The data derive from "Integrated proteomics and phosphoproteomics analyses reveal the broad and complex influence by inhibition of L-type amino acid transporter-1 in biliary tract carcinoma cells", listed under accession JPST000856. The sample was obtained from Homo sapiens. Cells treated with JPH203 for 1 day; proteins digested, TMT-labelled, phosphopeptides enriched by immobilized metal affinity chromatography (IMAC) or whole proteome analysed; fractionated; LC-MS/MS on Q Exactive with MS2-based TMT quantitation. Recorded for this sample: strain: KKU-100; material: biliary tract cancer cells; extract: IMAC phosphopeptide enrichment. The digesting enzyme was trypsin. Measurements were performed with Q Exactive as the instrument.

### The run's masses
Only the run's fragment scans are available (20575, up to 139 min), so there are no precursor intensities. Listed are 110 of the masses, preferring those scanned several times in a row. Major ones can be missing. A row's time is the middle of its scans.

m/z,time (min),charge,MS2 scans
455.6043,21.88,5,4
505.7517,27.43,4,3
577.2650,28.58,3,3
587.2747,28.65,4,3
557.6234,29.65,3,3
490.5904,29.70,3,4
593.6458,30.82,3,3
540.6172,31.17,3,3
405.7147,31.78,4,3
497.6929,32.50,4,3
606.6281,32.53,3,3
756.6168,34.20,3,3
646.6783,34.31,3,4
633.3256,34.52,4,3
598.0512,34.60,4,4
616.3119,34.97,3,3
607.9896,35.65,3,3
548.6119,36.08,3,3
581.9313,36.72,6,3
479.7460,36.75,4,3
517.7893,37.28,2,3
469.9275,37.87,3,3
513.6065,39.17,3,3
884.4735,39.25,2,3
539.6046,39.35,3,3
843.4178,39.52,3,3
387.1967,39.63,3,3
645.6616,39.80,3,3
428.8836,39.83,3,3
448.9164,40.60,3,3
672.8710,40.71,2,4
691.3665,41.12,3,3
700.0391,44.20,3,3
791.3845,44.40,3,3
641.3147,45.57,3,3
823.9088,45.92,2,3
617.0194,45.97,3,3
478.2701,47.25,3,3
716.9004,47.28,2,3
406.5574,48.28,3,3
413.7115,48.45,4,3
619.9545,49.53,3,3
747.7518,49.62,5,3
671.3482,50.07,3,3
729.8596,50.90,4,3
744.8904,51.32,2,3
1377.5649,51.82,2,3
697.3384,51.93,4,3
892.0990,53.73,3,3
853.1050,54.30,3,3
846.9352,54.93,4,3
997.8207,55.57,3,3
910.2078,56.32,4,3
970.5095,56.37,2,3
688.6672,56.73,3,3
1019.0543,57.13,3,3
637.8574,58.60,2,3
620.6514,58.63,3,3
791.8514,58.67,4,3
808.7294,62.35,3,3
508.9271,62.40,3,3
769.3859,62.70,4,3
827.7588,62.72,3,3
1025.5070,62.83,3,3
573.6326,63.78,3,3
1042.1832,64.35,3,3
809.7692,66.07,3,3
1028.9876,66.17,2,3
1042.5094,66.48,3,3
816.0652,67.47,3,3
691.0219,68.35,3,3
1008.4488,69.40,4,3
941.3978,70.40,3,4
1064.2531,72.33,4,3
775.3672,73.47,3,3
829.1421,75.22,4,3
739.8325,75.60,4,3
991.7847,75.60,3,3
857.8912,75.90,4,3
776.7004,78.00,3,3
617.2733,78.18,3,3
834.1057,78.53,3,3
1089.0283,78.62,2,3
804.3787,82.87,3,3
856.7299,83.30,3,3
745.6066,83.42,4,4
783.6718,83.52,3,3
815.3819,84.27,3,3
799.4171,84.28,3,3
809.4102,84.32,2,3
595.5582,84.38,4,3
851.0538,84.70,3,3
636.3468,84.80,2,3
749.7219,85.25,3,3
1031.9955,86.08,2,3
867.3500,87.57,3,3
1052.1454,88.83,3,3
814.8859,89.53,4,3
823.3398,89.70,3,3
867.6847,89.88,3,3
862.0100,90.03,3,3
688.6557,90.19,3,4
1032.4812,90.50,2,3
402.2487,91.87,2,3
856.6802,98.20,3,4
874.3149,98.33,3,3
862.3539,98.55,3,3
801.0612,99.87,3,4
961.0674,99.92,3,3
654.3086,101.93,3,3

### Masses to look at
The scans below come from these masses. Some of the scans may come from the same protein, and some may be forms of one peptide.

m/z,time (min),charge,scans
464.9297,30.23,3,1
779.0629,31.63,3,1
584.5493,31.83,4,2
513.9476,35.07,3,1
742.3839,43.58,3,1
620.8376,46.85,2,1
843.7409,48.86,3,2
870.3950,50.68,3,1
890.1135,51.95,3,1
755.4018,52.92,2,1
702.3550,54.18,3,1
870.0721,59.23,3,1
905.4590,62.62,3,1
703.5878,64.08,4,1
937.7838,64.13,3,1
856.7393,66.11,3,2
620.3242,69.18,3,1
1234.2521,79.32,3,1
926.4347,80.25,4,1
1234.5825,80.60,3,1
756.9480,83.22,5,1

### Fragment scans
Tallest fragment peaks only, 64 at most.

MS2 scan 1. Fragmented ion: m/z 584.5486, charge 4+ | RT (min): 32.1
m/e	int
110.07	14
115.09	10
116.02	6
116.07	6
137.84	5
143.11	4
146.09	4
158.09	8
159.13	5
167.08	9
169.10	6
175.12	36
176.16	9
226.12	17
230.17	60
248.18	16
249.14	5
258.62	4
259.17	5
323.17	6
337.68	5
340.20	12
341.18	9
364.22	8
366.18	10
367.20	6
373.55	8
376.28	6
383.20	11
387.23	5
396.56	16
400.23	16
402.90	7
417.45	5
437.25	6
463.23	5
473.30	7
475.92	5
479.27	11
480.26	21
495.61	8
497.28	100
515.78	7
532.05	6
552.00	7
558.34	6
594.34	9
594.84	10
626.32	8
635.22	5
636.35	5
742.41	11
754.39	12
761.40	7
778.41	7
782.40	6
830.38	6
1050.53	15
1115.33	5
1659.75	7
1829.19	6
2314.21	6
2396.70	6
Labelled peaks:
175.12 → y1
400.23 → y3
497.28 → y4
249.14 → y4^2
626.32 → y5
754.39 → y6
1050.53 → y9
473.30 → b2
761.40 → b4
373.55 → b5^3
158.09 → y1-17
383.20 → y3-17
479.27 → y4-18
480.26 → y4-17
594.34 → b6-98^2
742.41 → b9-98^2
782.40 → b9-18^2
169.10 → int. PA
226.12 → int. PQ
323.17 → int. PPQ
230.17 → cleaved tag
594.84 → b6-98^2 M+1
Proposed peptides:
* [TMT6plex]-RSC[Carbamidomethyl]QK[TMT6plex]S[Phospho]PAQQEPPQR 99%

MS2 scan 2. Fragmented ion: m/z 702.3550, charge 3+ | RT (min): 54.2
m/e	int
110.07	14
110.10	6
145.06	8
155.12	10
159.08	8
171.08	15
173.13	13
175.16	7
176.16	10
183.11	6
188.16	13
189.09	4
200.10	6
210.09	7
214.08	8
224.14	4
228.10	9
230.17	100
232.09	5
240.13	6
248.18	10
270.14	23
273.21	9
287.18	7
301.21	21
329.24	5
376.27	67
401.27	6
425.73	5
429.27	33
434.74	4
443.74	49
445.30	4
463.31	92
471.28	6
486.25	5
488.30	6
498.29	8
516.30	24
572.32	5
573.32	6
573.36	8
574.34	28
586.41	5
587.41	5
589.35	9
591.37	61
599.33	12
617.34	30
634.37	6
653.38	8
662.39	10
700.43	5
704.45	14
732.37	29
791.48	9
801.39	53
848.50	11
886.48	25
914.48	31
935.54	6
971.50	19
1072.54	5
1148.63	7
Labelled peaks:
376.27 → y1
463.31 → y2
591.37 → y3
704.45 → y4
791.48 → y5
848.50 → y6
935.54 → y7
301.21 → b1
429.27 → b2
516.30 → b3
617.34 → b4
732.37 → b5
445.30 → y2-18
574.34 → y3-17
287.18 → y3-18^2
498.29 → b3-18
599.33 → b4-18
801.39 → b6-98
914.48 → b7-98
971.50 → b8-98
1072.54 → b9-98
273.21 → a1
401.27 → a2
488.30 → a3
589.35 → a4
145.06 → int. SG
159.08 → int. GT
171.08 → int. ST-18
189.09 → int. ST
214.08 → int. SGS-18
232.09 → int. SGS
230.17 → cleaved tag
Proposed peptides:
* [TMT6plex]-AQSTDS[Phospho]LGTSGSLQSK[TMT6plex] 99%

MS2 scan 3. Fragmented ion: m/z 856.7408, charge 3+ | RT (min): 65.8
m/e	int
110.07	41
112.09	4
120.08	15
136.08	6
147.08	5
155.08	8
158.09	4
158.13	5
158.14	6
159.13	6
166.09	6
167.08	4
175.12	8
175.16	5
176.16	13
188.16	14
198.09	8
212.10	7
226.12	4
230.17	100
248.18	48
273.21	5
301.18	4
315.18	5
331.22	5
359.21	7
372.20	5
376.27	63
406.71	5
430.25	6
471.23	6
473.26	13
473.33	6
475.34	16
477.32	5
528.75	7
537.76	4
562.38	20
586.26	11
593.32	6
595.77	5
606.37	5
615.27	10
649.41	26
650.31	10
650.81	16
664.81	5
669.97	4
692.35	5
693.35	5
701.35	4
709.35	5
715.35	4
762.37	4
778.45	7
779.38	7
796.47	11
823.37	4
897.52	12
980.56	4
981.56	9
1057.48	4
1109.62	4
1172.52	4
Labelled peaks:
376.27 → y1
475.34 → y2
562.38 → y3
649.41 → y4
796.47 → y5
897.52 → y6
473.26 → b3
315.18 → b4^2
372.20 → b5^2
980.56 → y7-64
406.71 → b6-98^2
471.23 → b7-98^2
528.75 → b8-98^2
586.26 → b9-98^2
273.21 → a1
112.09 → immonium R-17
120.08 → immonium F
230.17 → cleaved tag
Proposed peptides:
* [TMT6plex]-AGDRNS[Phospho]EDDGVVM[Oxidation]TFSSVK[TMT6plex] 99%

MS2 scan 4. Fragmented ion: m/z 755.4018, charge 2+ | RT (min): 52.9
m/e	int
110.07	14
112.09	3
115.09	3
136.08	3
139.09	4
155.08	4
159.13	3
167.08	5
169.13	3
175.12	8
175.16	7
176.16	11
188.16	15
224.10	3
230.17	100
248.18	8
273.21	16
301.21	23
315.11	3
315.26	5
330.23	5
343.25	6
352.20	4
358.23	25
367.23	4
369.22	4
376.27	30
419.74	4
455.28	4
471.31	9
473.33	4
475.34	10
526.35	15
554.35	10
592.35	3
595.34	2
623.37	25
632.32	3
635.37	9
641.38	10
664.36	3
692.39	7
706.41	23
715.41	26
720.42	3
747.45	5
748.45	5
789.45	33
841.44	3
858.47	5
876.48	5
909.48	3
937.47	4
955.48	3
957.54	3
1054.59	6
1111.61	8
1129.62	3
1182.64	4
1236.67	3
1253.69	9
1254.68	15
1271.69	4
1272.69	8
Labelled peaks:
376.27 → y1
475.34 → y2
635.37 → y3
692.39 → y4
789.45 → y5
301.21 → b1
358.23 → b2
455.28 → b3
554.35 → b4
858.47 → y6-98
957.54 → y7-98
1054.59 → y8-98
1111.61 → y9-98
623.37 → b5-98
720.42 → b6-98
937.47 → b8-98
273.21 → a1
330.23 → a2
526.35 → a4
706.41 → prec-98^2
155.08 → int. GP
315.11 → int. PGC[Carbamidomethyl]
230.17 → cleaved tag
Proposed peptides:
* [TMT6plex]-AGPVS[Phospho]PGC[Carbamidomethyl]VK[TMT6plex] 99%

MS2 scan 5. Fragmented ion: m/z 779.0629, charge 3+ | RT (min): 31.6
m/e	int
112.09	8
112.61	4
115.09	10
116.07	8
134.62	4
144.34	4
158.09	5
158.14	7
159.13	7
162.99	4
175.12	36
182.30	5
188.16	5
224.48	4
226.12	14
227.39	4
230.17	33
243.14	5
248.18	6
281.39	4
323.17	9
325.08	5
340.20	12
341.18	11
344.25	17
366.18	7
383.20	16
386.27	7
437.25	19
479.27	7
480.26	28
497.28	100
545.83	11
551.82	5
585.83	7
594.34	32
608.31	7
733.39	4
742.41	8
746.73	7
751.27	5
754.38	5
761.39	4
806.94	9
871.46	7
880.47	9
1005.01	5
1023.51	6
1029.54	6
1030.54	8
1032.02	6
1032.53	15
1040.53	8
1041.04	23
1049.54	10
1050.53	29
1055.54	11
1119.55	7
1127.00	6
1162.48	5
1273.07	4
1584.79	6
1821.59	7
Same neutral mass as scan 1, in a different charge state. Recurring here: scan 1's b4, y1, y4, y6 and y9.
Labelled peaks:
175.12 → y1
497.28 → y4
754.38 → y6
1050.53 → y9
386.27 → b1
761.39 → b4
158.09 → y1-17
383.20 → y3-17
479.27 → y4-18
480.26 → y4-17
608.31 → y5-18
1119.55 → y10-98
594.34 → b6-98^2
742.41 → b9-98^2
733.39 → a4
226.12 → int. PQ
323.17 → int. PPQ
112.09 → immonium R-17
230.17 → cleaved tag
Proposed peptides:
* [TMT6plex]-RSC[Carbamidomethyl]QK[TMT6plex]S[Phospho]PAQQEPPQR 99%

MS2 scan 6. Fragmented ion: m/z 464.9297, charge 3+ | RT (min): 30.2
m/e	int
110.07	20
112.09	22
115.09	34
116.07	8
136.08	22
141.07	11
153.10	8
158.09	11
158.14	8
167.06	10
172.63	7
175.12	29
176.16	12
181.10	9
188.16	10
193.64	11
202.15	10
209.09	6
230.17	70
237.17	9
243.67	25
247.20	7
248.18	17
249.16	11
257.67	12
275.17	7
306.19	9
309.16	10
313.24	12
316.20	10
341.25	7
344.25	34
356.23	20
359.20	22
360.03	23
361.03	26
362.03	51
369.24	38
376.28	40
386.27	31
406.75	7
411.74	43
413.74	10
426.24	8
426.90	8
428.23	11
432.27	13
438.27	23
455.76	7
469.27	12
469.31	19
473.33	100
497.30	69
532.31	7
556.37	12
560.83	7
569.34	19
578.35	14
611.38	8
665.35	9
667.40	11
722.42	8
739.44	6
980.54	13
Labelled peaks:
376.28 → y1
473.33 → y2
237.17 → y2^2
386.27 → b1
193.64 → b1^2
257.67 → b2^2
611.38 → b3
306.19 → b3^2
739.44 → b4
556.37 → y3-98
497.30 → b2-17
249.16 → b2-17^2
722.42 → b4-17
411.74 → b5-98^2
432.27 → prec-98^3
112.09 → immonium R-17
230.17 → cleaved tag
Proposed peptides:
* [TMT6plex]-RQPQT[Phospho]PK[TMT6plex] 99%

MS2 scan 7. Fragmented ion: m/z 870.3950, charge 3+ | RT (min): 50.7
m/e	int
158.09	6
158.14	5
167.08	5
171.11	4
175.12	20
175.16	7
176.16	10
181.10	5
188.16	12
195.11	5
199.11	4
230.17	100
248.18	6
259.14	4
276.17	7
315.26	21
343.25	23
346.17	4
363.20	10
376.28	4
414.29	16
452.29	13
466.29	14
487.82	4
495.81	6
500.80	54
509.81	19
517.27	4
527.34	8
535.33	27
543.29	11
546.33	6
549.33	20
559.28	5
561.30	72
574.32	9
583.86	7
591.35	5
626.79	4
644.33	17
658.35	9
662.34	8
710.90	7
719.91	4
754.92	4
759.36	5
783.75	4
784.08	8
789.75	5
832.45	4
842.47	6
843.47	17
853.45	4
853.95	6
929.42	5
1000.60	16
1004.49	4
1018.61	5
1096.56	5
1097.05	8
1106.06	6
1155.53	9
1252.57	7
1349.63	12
Labelled peaks:
175.12 → y1
276.17 → y2
363.20 → y3
561.30 → y5
343.25 → b1
414.29 → b2
574.32 → b3
466.29 → b4^2
158.09 → y1-17
259.14 → y2-17
346.17 → y3-17
543.29 → y5-18
644.33 → y6-98
759.36 → y7-98
1000.60 → b5-98
500.80 → b5-98^2
549.33 → b6-98^2
710.90 → b9-98^2
315.26 → a1
546.33 → a3
171.11 → int. PT-28
181.10 → int. PT-18
195.11 → int. PP
199.11 → int. PT
230.17 → cleaved tag
Proposed peptides:
* [TMT6plex]-IAC[Carbamidomethyl]K[TMT6plex]S[Phospho]PPPESM[Oxidation]DT[Phospho]PTSTR 85%
* [TMT6plex]-IAC[Carbamidomethyl]K[TMT6plex]S[Phospho]PPPES[Phospho]M[Oxidation]DTPTSTR 5%

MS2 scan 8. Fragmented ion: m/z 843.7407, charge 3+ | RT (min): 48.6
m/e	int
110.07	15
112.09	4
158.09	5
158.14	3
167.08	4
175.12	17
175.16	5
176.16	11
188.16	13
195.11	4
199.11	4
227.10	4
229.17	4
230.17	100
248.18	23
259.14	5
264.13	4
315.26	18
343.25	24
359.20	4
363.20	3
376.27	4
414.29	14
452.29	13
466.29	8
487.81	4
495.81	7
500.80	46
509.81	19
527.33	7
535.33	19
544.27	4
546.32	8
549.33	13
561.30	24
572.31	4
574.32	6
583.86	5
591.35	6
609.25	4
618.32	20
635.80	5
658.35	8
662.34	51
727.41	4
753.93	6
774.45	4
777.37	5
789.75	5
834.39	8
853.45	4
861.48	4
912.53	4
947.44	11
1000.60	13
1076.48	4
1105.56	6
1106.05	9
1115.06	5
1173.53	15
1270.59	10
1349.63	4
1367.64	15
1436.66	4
Compared with scan 7, this peptide measures about 79.96 Da lighter. The peaks in common include scan 7's b1, b2, b3, b4^2, y1, y3 and y5.
Labelled peaks:
175.12 → y1
363.20 → y3
561.30 → y5
662.34 → y6
777.37 → y7
343.25 → b1
414.29 → b2
574.32 → b3
466.29 → b4^2
158.09 → y1-17
259.14 → y2-17
544.27 → y5-17
947.44 → y9-64
1076.48 → y10-64
1173.53 → y11-64
1270.59 → y12-64
1367.64 → y13-64
1000.60 → b5-98
500.80 → b5-98^2
549.33 → b6-98^2
315.26 → a1
546.32 → a3
112.09 → immonium R-17
230.17 → cleaved tag
Proposed peptides:
* [TMT6plex]-IAC[Carbamidomethyl]K[TMT6plex]S[Phospho]PPPESM[Oxidation]DTPTSTR 95%

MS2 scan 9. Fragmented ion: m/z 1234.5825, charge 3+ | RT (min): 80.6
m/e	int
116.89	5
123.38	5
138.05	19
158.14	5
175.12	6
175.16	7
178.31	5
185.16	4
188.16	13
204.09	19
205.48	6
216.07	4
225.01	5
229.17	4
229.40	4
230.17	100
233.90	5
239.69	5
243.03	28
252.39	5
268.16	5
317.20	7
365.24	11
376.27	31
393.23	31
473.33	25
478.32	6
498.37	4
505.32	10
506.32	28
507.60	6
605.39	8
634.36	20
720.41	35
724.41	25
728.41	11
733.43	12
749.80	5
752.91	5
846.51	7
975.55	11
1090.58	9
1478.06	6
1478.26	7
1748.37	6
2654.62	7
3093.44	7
Labelled peaks:
376.27 → y1
505.32 → y2
634.36 → y3
733.43 → y4
846.51 → y5
975.55 → y6
1090.58 → y7
393.23 → b1
506.32 → b2
605.39 → b3
720.41 → b4
365.24 → a1
478.32 → a2
230.17 → cleaved tag
Proposed peptides:
* [TMT6plex]-YLVDGTK[TMT6plex]PNAGSEEIS[Phospho]S[Phospho]EDDELVEEK[TMT6plex] selected as M+1 15%
* [TMT6plex]-YLVDGT[Phospho]K[TMT6plex]PNAGSEEISS[Phospho]EDDELVEEK[TMT6plex] selected as M+1 15%
* [TMT6plex]-YLVDGT[Phospho]K[TMT6plex]PNAGSEEIS[Phospho]SEDDELVEEK[TMT6plex] selected as M+1 15%
* [TMT6plex]-YLVDGTK[TMT6plex]PNAGS[Phospho]EEISS[Phospho]EDDELVEEK[TMT6plex] selected as M+1 15%
* none of these 40%

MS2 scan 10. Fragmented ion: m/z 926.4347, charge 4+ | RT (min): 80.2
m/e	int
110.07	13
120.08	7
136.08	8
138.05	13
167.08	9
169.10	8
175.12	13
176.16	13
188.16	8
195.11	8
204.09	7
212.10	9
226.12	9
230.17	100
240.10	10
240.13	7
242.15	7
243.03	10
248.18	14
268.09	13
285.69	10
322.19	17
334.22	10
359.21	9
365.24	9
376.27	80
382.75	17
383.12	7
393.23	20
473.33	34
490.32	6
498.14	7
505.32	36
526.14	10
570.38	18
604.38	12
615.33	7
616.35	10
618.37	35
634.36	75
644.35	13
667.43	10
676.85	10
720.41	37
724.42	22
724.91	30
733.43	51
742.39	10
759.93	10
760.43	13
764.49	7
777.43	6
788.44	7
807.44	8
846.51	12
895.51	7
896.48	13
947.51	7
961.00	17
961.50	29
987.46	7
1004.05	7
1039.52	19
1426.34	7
Labelled peaks:
376.27 → y1
505.32 → y2
634.36 → y3
733.43 → y4
846.51 → y5
393.23 → b1
720.41 → b4
777.43 → b5
618.37 → b7^2
724.42 → b9^2
759.93 → b10^2
788.44 → b11^2
616.35 → y3-18
365.24 → a1
136.08 → immonium Y
230.17 → cleaved tag
724.91 → b9^2 M+1
760.43 → b10^2 M+1
Proposed peptides:
* [TMT6plex]-YLVDGTK[TMT6plex]PN[Deamidated]AGS[Phospho]EEIS[Phospho]SEDDELVEEK[TMT6plex] selected as M+1 90%

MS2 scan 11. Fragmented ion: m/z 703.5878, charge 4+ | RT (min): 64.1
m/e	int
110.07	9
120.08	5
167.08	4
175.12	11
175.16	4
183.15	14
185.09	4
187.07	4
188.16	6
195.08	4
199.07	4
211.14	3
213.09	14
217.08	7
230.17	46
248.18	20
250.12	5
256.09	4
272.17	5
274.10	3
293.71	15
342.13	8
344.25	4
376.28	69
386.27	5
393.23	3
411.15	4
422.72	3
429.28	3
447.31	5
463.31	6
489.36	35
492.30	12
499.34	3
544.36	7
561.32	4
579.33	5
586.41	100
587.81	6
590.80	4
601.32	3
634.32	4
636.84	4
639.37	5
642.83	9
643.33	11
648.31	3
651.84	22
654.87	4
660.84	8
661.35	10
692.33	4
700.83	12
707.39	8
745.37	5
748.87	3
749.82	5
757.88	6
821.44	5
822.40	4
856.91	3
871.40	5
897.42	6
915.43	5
Labelled peaks:
376.28 → y1
489.36 → y2
586.41 → y3
293.71 → y3^2
386.27 → b1
749.82 → b10^2
700.83 → b10-98^2
256.09 → int. SEG-18
274.10 → int. SEG
342.13 → int. PDE
120.08 → immonium F
230.17 → cleaved tag
Proposed peptides:
* [TMT6plex]-RVSRSSFS[Phospho]S[Phospho]DPDESEGIPLK[TMT6plex] 15%
* [TMT6plex]-RVSRSS[Phospho]FS[Phospho]SDPDESEGIPLK[TMT6plex] 10%
* [TMT6plex]-RVS[Phospho]RSSFS[Phospho]SDPDESEGIPLK[TMT6plex] 10%
* [TMT6plex]-RVSRS[Phospho]SFS[Phospho]SDPDESEGIPLK[TMT6plex] 10%
* none of these 55%

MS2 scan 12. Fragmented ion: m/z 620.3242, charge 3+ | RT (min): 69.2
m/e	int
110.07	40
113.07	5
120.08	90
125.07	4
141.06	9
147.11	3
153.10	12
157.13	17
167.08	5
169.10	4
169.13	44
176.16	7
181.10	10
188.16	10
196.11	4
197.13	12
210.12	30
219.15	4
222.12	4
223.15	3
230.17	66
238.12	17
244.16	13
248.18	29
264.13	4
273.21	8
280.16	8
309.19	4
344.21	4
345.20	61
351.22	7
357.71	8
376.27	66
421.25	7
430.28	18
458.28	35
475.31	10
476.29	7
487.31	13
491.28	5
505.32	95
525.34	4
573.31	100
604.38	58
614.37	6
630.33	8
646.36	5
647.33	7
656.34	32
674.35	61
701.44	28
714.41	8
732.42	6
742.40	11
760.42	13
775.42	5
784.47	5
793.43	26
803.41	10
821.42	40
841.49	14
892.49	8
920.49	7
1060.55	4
Labelled peaks:
376.27 → y1
505.32 → y2
604.38 → y3
701.44 → y4
351.22 → y4^2
345.20 → b1
458.28 → b2
573.31 → b3
487.31 → y2-18
784.47 → y5-18
841.49 → y6-18
421.25 → y6-18^2
656.34 → b4-98
803.41 → b5-98
1060.55 → b8-98
430.28 → a2
169.13 → int. PV-28
197.13 → int. PV
120.08 → immonium F
230.17 → cleaved tag
Proposed peptides:
* [TMT6plex]-DIN[Deamidated]T[Phospho]FVGTPVEK[TMT6plex] 65%
* none of these 35%

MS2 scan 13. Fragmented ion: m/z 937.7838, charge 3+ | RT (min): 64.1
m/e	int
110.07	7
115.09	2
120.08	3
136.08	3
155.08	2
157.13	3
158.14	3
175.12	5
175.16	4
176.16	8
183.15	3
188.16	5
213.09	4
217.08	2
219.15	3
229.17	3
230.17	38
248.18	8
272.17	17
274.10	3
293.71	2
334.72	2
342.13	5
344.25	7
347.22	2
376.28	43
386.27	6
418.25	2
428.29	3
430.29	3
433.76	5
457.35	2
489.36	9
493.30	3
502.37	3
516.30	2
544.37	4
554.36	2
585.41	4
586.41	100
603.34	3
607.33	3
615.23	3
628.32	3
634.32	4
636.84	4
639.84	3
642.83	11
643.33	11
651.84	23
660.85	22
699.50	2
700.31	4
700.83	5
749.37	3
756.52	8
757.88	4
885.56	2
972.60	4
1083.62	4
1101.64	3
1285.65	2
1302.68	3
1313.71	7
Labelled peaks:
376.28 → y1
489.36 → y2
586.41 → y3
293.71 → y3^2
699.50 → y4
756.52 → y5
885.56 → y6
972.60 → y7
1101.64 → y8
1313.71 → y10
386.27 → b1
1083.62 → y8-18
554.36 → b3-98
634.32 → b3-18
516.30 → b7-98^2
700.83 → b10-98^2
457.35 → a2
213.09 → int. DP
217.08 → int. ES
274.10 → int. SEG
342.13 → int. PDE
615.23 → int. PDESEG
120.08 → immonium F
230.17 → cleaved tag
Proposed peptides:
* [TMT6plex]-RVS[Phospho]RSSFSS[Phospho]DPDESEGIPLK[TMT6plex] 35%
* [TMT6plex]-RVS[Phospho]RSSFS[Phospho]SDPDESEGIPLK[TMT6plex] 20%
* [TMT6plex]-RVSRS[Phospho]SFSS[Phospho]DPDESEGIPLK[TMT6plex] 15%
* [TMT6plex]-RVSRSS[Phospho]FSS[Phospho]DPDESEGIPLK[TMT6plex] 10%
* none of these 20%

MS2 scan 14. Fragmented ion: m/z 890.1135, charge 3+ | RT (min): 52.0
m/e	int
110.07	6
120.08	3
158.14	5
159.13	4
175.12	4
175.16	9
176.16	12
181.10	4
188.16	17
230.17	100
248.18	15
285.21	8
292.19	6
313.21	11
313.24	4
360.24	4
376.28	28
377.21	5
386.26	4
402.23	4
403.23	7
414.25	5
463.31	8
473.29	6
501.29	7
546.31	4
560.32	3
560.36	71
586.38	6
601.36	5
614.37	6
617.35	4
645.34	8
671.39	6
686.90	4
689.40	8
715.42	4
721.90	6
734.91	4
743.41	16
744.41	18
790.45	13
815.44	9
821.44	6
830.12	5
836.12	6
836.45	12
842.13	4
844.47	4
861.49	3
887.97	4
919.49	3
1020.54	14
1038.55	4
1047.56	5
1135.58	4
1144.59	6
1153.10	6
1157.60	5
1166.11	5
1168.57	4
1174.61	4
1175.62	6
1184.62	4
Labelled peaks:
376.28 → y1
463.31 → y2
560.36 → y3
689.40 → y4
790.45 → y5
919.49 → y6
1020.54 → y7
1135.58 → y8
377.21 → b1
671.39 → y4-18
414.25 → b2-64
230.17 → cleaved tag
Proposed peptides:
* [TMT6plex]-M[Oxidation]TS[Phospho]LETK[TMT6plex]TSDTETEPSK[TMT6plex] 35%
* [TMT6plex]-M[Oxidation]T[Phospho]SLETK[TMT6plex]TSDTETEPSK[TMT6plex] 25%
* [TMT6plex]-M[Oxidation]TSLETK[TMT6plex]TS[Phospho]DTETEPSK[TMT6plex] 15%
* [TMT6plex]-M[Oxidation]TSLET[Phospho]K[TMT6plex]TSDTETEPSK[TMT6plex] 10%
* none of these 15%

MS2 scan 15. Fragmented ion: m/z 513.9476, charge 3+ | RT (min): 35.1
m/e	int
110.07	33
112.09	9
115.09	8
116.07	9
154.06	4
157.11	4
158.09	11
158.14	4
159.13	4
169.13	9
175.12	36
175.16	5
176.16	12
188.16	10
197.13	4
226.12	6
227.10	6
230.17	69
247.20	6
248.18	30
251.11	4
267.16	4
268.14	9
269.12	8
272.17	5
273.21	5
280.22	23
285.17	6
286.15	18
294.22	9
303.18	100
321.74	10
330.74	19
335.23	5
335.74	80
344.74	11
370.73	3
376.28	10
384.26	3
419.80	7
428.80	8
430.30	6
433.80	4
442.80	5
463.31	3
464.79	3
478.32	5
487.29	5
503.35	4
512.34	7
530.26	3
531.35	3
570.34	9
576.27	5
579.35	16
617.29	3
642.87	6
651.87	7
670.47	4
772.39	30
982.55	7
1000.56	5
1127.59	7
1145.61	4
Labelled peaks:
175.12 → y1
303.18 → y2
576.27 → y5
772.39 → y7
294.22 → b1^2
157.11 → y1-18
158.09 → y1-17
285.17 → y2-18
286.15 → y2-17
670.47 → b2-98
335.74 → b2-98^2
384.26 → b3-98^2
433.80 → b4-98^2
570.34 → b7-98^2
112.09 → immonium R-17
230.17 → cleaved tag
Proposed peptides:
* [TMT6plex]-K[TMT6plex]T[Phospho]PVASDQR 99%

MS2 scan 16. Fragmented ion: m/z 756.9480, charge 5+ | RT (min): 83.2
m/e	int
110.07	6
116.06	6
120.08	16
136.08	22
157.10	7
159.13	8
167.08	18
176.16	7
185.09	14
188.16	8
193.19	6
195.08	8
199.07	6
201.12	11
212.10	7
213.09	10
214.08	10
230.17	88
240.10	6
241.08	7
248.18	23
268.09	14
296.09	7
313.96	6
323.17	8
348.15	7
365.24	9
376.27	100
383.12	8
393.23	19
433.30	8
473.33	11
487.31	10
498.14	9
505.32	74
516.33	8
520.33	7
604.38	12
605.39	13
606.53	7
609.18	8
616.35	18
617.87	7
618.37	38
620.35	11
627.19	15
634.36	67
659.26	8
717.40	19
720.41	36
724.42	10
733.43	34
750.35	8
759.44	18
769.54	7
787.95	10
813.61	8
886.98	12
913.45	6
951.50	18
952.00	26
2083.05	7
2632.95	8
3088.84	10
Labelled peaks:
376.27 → y1
505.32 → y2
634.36 → y3
733.43 → y4
393.23 → b1
605.39 → b3
720.41 → b4
618.37 → b7^2
759.44 → b10^2
787.95 → b11^2
487.31 → y2-18
616.35 → y3-18
886.98 → b13-98^2
951.50 → b14-98^2
365.24 → a1
212.10 → int. PN
516.33 → int. GTK[TMT6plex]
136.08 → immonium Y
230.17 → cleaved tag
952.00 → b14-98^2 M+1
Proposed peptides:
* [TMT6plex]-YLVDGTK[TMT6plex]PNAGS[Phospho]EEIS[Phospho]S[Phospho]EDDELVEEK[TMT6plex] 85%
* none of these 15%

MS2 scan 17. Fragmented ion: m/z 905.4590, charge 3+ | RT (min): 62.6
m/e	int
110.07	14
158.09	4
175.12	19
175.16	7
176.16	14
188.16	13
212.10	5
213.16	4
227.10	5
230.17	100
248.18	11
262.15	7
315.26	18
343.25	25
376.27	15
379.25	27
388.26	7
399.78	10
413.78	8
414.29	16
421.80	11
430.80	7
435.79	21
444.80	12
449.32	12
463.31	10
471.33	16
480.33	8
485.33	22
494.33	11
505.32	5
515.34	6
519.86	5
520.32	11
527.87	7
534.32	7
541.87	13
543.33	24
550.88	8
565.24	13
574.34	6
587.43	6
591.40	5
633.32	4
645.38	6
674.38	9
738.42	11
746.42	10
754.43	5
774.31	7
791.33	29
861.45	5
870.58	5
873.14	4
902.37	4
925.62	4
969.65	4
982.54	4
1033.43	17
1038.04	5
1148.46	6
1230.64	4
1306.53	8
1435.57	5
Labelled peaks:
175.12 → y1
565.24 → y4
791.33 → y6
1033.43 → y8
1148.46 → y9
1306.53 → y11
1435.57 → y12
587.43 → b1
534.32 → b5^2
158.09 → y1-17
774.31 → y6-17
902.37 → y7-17
379.25 → b3-98^2
870.58 → b4-98
435.79 → b4-98^2
969.65 → b5-98
485.33 → b5-98^2
541.87 → b6-98^2
591.40 → b7-98^2
230.17 → cleaved tag
Proposed peptides:
* [TMT6plex]-K[TMT6plex]TS[Phospho]LVIVESADNQPETC[Carbamidomethyl]ER 70%
* [TMT6plex]-K[TMT6plex]T[Phospho]SLVIVESADNQPETC[Carbamidomethyl]ER 20%

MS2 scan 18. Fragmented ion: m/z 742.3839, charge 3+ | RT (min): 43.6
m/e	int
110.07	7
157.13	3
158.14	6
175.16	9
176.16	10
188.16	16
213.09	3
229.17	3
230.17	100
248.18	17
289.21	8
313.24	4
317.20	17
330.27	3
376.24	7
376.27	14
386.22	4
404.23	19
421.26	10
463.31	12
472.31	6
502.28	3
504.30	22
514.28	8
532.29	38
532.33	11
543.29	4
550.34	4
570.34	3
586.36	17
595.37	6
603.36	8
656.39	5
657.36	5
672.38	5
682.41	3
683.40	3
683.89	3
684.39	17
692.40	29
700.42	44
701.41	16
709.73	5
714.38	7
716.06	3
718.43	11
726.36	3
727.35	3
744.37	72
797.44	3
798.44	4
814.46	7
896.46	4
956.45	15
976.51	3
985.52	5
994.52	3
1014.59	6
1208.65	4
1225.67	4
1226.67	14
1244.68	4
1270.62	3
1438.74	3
Labelled peaks:
376.27 → y1
463.31 → y2
317.20 → b1
404.23 → b2
532.29 → b3
744.37 → b5
956.45 → b7
657.36 → b8^2
714.38 → b9^2
532.33 → y3-98
603.36 → y4-98
700.42 → y5-98
814.46 → y6-98
586.36 → y7-98^2
692.40 → y9-98^2
386.22 → b2-18
514.28 → b3-18
726.36 → b5-18
727.35 → b5-17
289.21 → a1
376.24 → a2
504.30 → a3
709.73 → prec-98^3
213.09 → int. PD
472.31 → int. K[TMT6plex]N
570.34 → int. PDK[TMT6plex]
684.39 → int. PDK[TMT6plex]N
896.46 → int. PDPDK[TMT6plex]N
230.17 → cleaved tag
Proposed peptides:
* [TMT6plex]-SSQPDPDK[TMT6plex]NPAS[Phospho]SK[TMT6plex] 98%

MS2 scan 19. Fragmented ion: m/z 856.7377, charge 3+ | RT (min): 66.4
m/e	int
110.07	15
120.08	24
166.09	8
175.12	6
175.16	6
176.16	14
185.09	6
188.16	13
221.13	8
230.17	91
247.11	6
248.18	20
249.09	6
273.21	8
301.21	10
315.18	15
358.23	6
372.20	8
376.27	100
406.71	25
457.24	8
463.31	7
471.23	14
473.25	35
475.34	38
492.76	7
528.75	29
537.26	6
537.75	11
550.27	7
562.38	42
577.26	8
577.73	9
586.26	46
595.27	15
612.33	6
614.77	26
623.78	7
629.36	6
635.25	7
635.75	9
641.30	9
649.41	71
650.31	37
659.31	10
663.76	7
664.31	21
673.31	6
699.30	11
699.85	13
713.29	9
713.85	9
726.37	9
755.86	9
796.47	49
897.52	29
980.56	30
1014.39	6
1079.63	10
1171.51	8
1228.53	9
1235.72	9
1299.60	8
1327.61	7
The same precursor as scan 3. Shared peaks include that scan's b4^2, b5^2, y1, y2, y3, y4, y5 and y6.
Labelled peaks:
376.27 → y1
475.34 → y2
562.38 → y3
649.41 → y4
796.47 → y5
897.52 → y6
301.21 → b1
358.23 → b2
473.25 → b3
629.36 → b4
315.18 → b4^2
372.20 → b5^2
577.73 → b8^2
635.25 → b9^2
663.76 → b10^2
713.29 → b11^2
980.56 → y7-64
1079.63 → y8-64
1235.72 → y10-64
612.33 → b4-17
726.37 → b5-17
406.71 → b6-98^2
471.23 → b7-98^2
528.75 → b8-98^2
1171.51 → b9-98
586.26 → b9-98^2
1228.53 → b10-98
614.77 → b10-98^2
1327.61 → b11-98
664.31 → b11-98^2
713.85 → b12-98^2
273.21 → a1
247.11 → int. VM[Oxidation]
249.09 → int. M[Oxidation]T
120.08 → immonium F
230.17 → cleaved tag
635.75 → b9^2 M+1
Proposed peptides:
* [TMT6plex]-AGDRNS[Phospho]EDDGVVM[Oxidation]TFSSVK[TMT6plex] 99%

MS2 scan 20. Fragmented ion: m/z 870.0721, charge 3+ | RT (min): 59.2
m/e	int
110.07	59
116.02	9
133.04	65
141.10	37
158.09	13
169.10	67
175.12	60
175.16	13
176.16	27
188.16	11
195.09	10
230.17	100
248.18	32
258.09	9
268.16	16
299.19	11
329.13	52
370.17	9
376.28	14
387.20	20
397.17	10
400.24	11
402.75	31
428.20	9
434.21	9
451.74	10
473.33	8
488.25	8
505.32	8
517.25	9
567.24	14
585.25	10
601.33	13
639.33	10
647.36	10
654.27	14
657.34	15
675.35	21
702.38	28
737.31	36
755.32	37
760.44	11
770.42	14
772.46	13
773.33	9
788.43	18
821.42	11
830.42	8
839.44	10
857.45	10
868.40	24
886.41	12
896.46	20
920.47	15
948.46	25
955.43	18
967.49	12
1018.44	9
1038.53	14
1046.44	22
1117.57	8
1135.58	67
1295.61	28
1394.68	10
Labelled peaks:
175.12 → y1
387.20 → y3
488.25 → y4
601.33 → y5
702.38 → y6
839.44 → y7
896.46 → y8
967.49 → y9
1038.53 → y10
1135.58 → y11
1295.61 → y12
1394.68 → y13
397.17 → b1
585.25 → b3
773.33 → b5
886.41 → b6
1046.44 → b7
158.09 → y1-17
370.17 → y3-17
821.42 → y7-18
1117.57 → y11-18
400.24 → b2-98
567.24 → b3-18
654.27 → b4-18
675.35 → b5-98
755.32 → b5-18
788.43 → b6-98
868.40 → b6-18
948.46 → b7-98
1018.44 → a7
141.10 → int. PA-28
169.10 → int. PA
195.09 → int. GH
258.09 → int. C[Carbamidomethyl]P
268.16 → int. PAV
329.13 → int. C[Carbamidomethyl]PA
428.20 → int. C[Carbamidomethyl]PAV
434.21 → int. PAAGH
110.07 → immonium H
133.04 → immonium C(cam)
230.17 → cleaved tag
Proposed peptides:
* [TMT6plex]-S[Phospho]TSSTLC[Carbamidomethyl]PAVC[Carbamidomethyl]PAAGHTLTPDR 90%
* [TMT6plex]-ST[Phospho]SSTLC[Carbamidomethyl]PAVC[Carbamidomethyl]PAAGHTLTPDR 5%

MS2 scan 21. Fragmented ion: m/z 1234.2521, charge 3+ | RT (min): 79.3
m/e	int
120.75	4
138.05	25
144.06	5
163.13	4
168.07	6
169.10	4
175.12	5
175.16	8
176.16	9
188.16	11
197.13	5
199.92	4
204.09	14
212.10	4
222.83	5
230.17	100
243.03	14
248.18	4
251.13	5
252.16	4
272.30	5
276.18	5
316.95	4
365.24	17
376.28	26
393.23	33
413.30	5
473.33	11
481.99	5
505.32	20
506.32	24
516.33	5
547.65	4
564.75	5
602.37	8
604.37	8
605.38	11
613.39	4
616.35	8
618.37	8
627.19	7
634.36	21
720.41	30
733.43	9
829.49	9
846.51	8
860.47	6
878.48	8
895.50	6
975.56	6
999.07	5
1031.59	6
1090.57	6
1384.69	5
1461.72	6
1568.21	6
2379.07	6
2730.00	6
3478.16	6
Labelled peaks:
376.28 → y1
505.32 → y2
634.36 → y3
733.43 → y4
846.51 → y5
975.56 → y6
393.23 → b1
506.32 → b2
605.38 → b3
720.41 → b4
878.48 → b6
618.37 → b7^2
616.35 → y3-18
860.47 → b6-18
365.24 → a1
212.10 → int. PN
516.33 → int. GTK[TMT6plex]
230.17 → cleaved tag
Proposed peptides:
* [TMT6plex]-YLVDGTK[TMT6plex]PNAGSEEIS[Phospho]S[Phospho]EDDELVEEK[TMT6plex] 40%
* [TMT6plex]-YLVDGTK[TMT6plex]PNAGS[Phospho]EEIS[Phospho]SEDDELVEEK[TMT6plex] 30%
* [TMT6plex]-YLVDGTK[TMT6plex]PNAGS[Phospho]EEISS[Phospho]EDDELVEEK[TMT6plex] 30%

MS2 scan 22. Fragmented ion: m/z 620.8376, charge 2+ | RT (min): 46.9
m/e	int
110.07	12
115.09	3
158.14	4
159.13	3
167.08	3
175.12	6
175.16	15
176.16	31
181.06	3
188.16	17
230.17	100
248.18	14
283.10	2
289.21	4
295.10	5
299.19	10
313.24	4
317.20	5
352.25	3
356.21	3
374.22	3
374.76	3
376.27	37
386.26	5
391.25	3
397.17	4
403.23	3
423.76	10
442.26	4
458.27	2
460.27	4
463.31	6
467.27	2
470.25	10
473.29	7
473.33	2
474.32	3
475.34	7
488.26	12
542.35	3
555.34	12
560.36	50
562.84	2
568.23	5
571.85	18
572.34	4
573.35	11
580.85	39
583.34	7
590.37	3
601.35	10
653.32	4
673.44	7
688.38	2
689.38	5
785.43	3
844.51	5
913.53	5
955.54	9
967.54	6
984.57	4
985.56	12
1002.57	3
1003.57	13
Labelled peaks:
376.27 → y1
463.31 → y2
560.36 → y3
673.44 → y4
844.51 → y6
397.17 → b1
568.23 → b3
542.35 → y3-18
356.21 → b2-98
470.25 → b3-98
583.34 → b4-98
571.85 → prec-98^2
230.17 → cleaved tag
Proposed peptides:
* [TMT6plex]-S[Phospho]GNLPSK[TMT6plex] 99%

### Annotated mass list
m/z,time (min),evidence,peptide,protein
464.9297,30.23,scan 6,[TMT6plex]-RQPQT[Phospho]PK[TMT6plex],MKI67
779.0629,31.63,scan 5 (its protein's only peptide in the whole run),[TMT6plex]-RSC[Carbamidomethyl]QK[TMT6plex]S[Phospho]PAQQEPPQR,AFF1 (rests on one peptide)
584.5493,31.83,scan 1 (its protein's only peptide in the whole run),[TMT6plex]-RSC[Carbamidomethyl]QK[TMT6plex]S[Phospho]PAQQEPPQR,AFF1 (rests on one peptide)
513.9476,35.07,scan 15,[TMT6plex]-K[TMT6plex]T[Phospho]PVASDQR,MKI67
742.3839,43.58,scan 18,[TMT6plex]-SSQPDPDK[TMT6plex]NPAS[Phospho]SK[TMT6plex],MKI67
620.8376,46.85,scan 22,[TMT6plex]-S[Phospho]GNLPSK[TMT6plex],MKI67
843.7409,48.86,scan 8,[TMT6plex]-IAC[Carbamidomethyl]K[TMT6plex]S[Phospho]PPPESM[Oxidation]DTPTSTR,MKI67
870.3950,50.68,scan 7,[TMT6plex]-IAC[Carbamidomethyl]K[TMT6plex]S[Phospho]PPPESM[Oxidation]DT[Phospho]PTSTR (site uncertain),MKI67
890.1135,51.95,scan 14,[TMT6plex]-M[Oxidation]TS[Phospho]LETK[TMT6plex]TSDTETEPSK[TMT6plex] (site uncertain),MKI67
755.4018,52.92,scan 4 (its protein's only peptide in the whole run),[TMT6plex]-AGPVS[Phospho]PGC[Carbamidomethyl]VK[TMT6plex],PARP10 (rests on one peptide)
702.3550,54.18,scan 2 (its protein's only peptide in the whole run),[TMT6plex]-AQSTDS[Phospho]LGTSGSLQSK[TMT6plex],RABEP1 (rests on one peptide)
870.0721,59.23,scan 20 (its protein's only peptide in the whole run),[TMT6plex]-S[Phospho]TSSTLC[Carbamidomethyl]PAVC[Carbamidomethyl]PAAGHTLTPDR (site uncertain),RAB3IL1 (rests on one peptide)
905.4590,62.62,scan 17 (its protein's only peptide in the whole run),[TMT6plex]-K[TMT6plex]TS[Phospho]LVIVESADNQPETC[Carbamidomethyl]ER (site uncertain),ANK2 (rests on one peptide)
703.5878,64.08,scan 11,[TMT6plex]-RVSRSSFS[Phospho]S[Phospho]DPDESEGIPLK[TMT6plex] (only a guess),"a variant or close relative of MKI67, if the peptide is right"
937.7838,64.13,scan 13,[TMT6plex]-RVS[Phospho]RSSFSS[Phospho]DPDESEGIPLK[TMT6plex] (only a guess),"a variant or close relative of MKI67, if the peptide is right"
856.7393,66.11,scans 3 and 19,[TMT6plex]-AGDRNS[Phospho]EDDGVVM[Oxidation]TFSSVK[TMT6plex],AATF
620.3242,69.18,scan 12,[TMT6plex]-DIN[Deamidated]T[Phospho]FVGTPVEK[TMT6plex] (uncertain),"MKI67, if the peptide is right"
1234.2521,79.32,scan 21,[TMT6plex]-YLVDGTK[TMT6plex]PNAGSEEIS[Phospho]S[Phospho]EDDELVEEK[TMT6plex] (site uncertain),AATF
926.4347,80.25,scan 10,[TMT6plex]-YLVDGTK[TMT6plex]PN[Deamidated]AGS[Phospho]EEIS[Phospho]SEDDELVEEK[TMT6plex] selected as M+1,AATF
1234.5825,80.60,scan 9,[TMT6plex]-YLVDGTK[TMT6plex]PNAGSEEIS[Phospho]S[Phospho]EDDELVEEK[TMT6plex] selected as M+1 (only a guess),"AATF, if the peptide is right"
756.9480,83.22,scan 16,[TMT6plex]-YLVDGTK[TMT6plex]PNAGS[Phospho]EEIS[Phospho]S[Phospho]EDDELVEEK[TMT6plex],AATF

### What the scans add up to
- Scans 3, 10, 16, 19 and 21: 2 peptides of Protein AATF (AATF, Q9NY61). These scans cover residues 198-216 and 305-330 of its 560 residues. Scan 9 may belong here too.
- Scans 6, 7, 8, 14, 15, 18 and 22: 6 peptides of Proliferation marker protein Ki-67 (MKI67, P46013). These scans cover residues 587-595, 621-627, 851-867, 1617-1630, 2101-2118 and 2422-2428 of its 3256 residues. Scans 11, 12 and 13 may belong here too.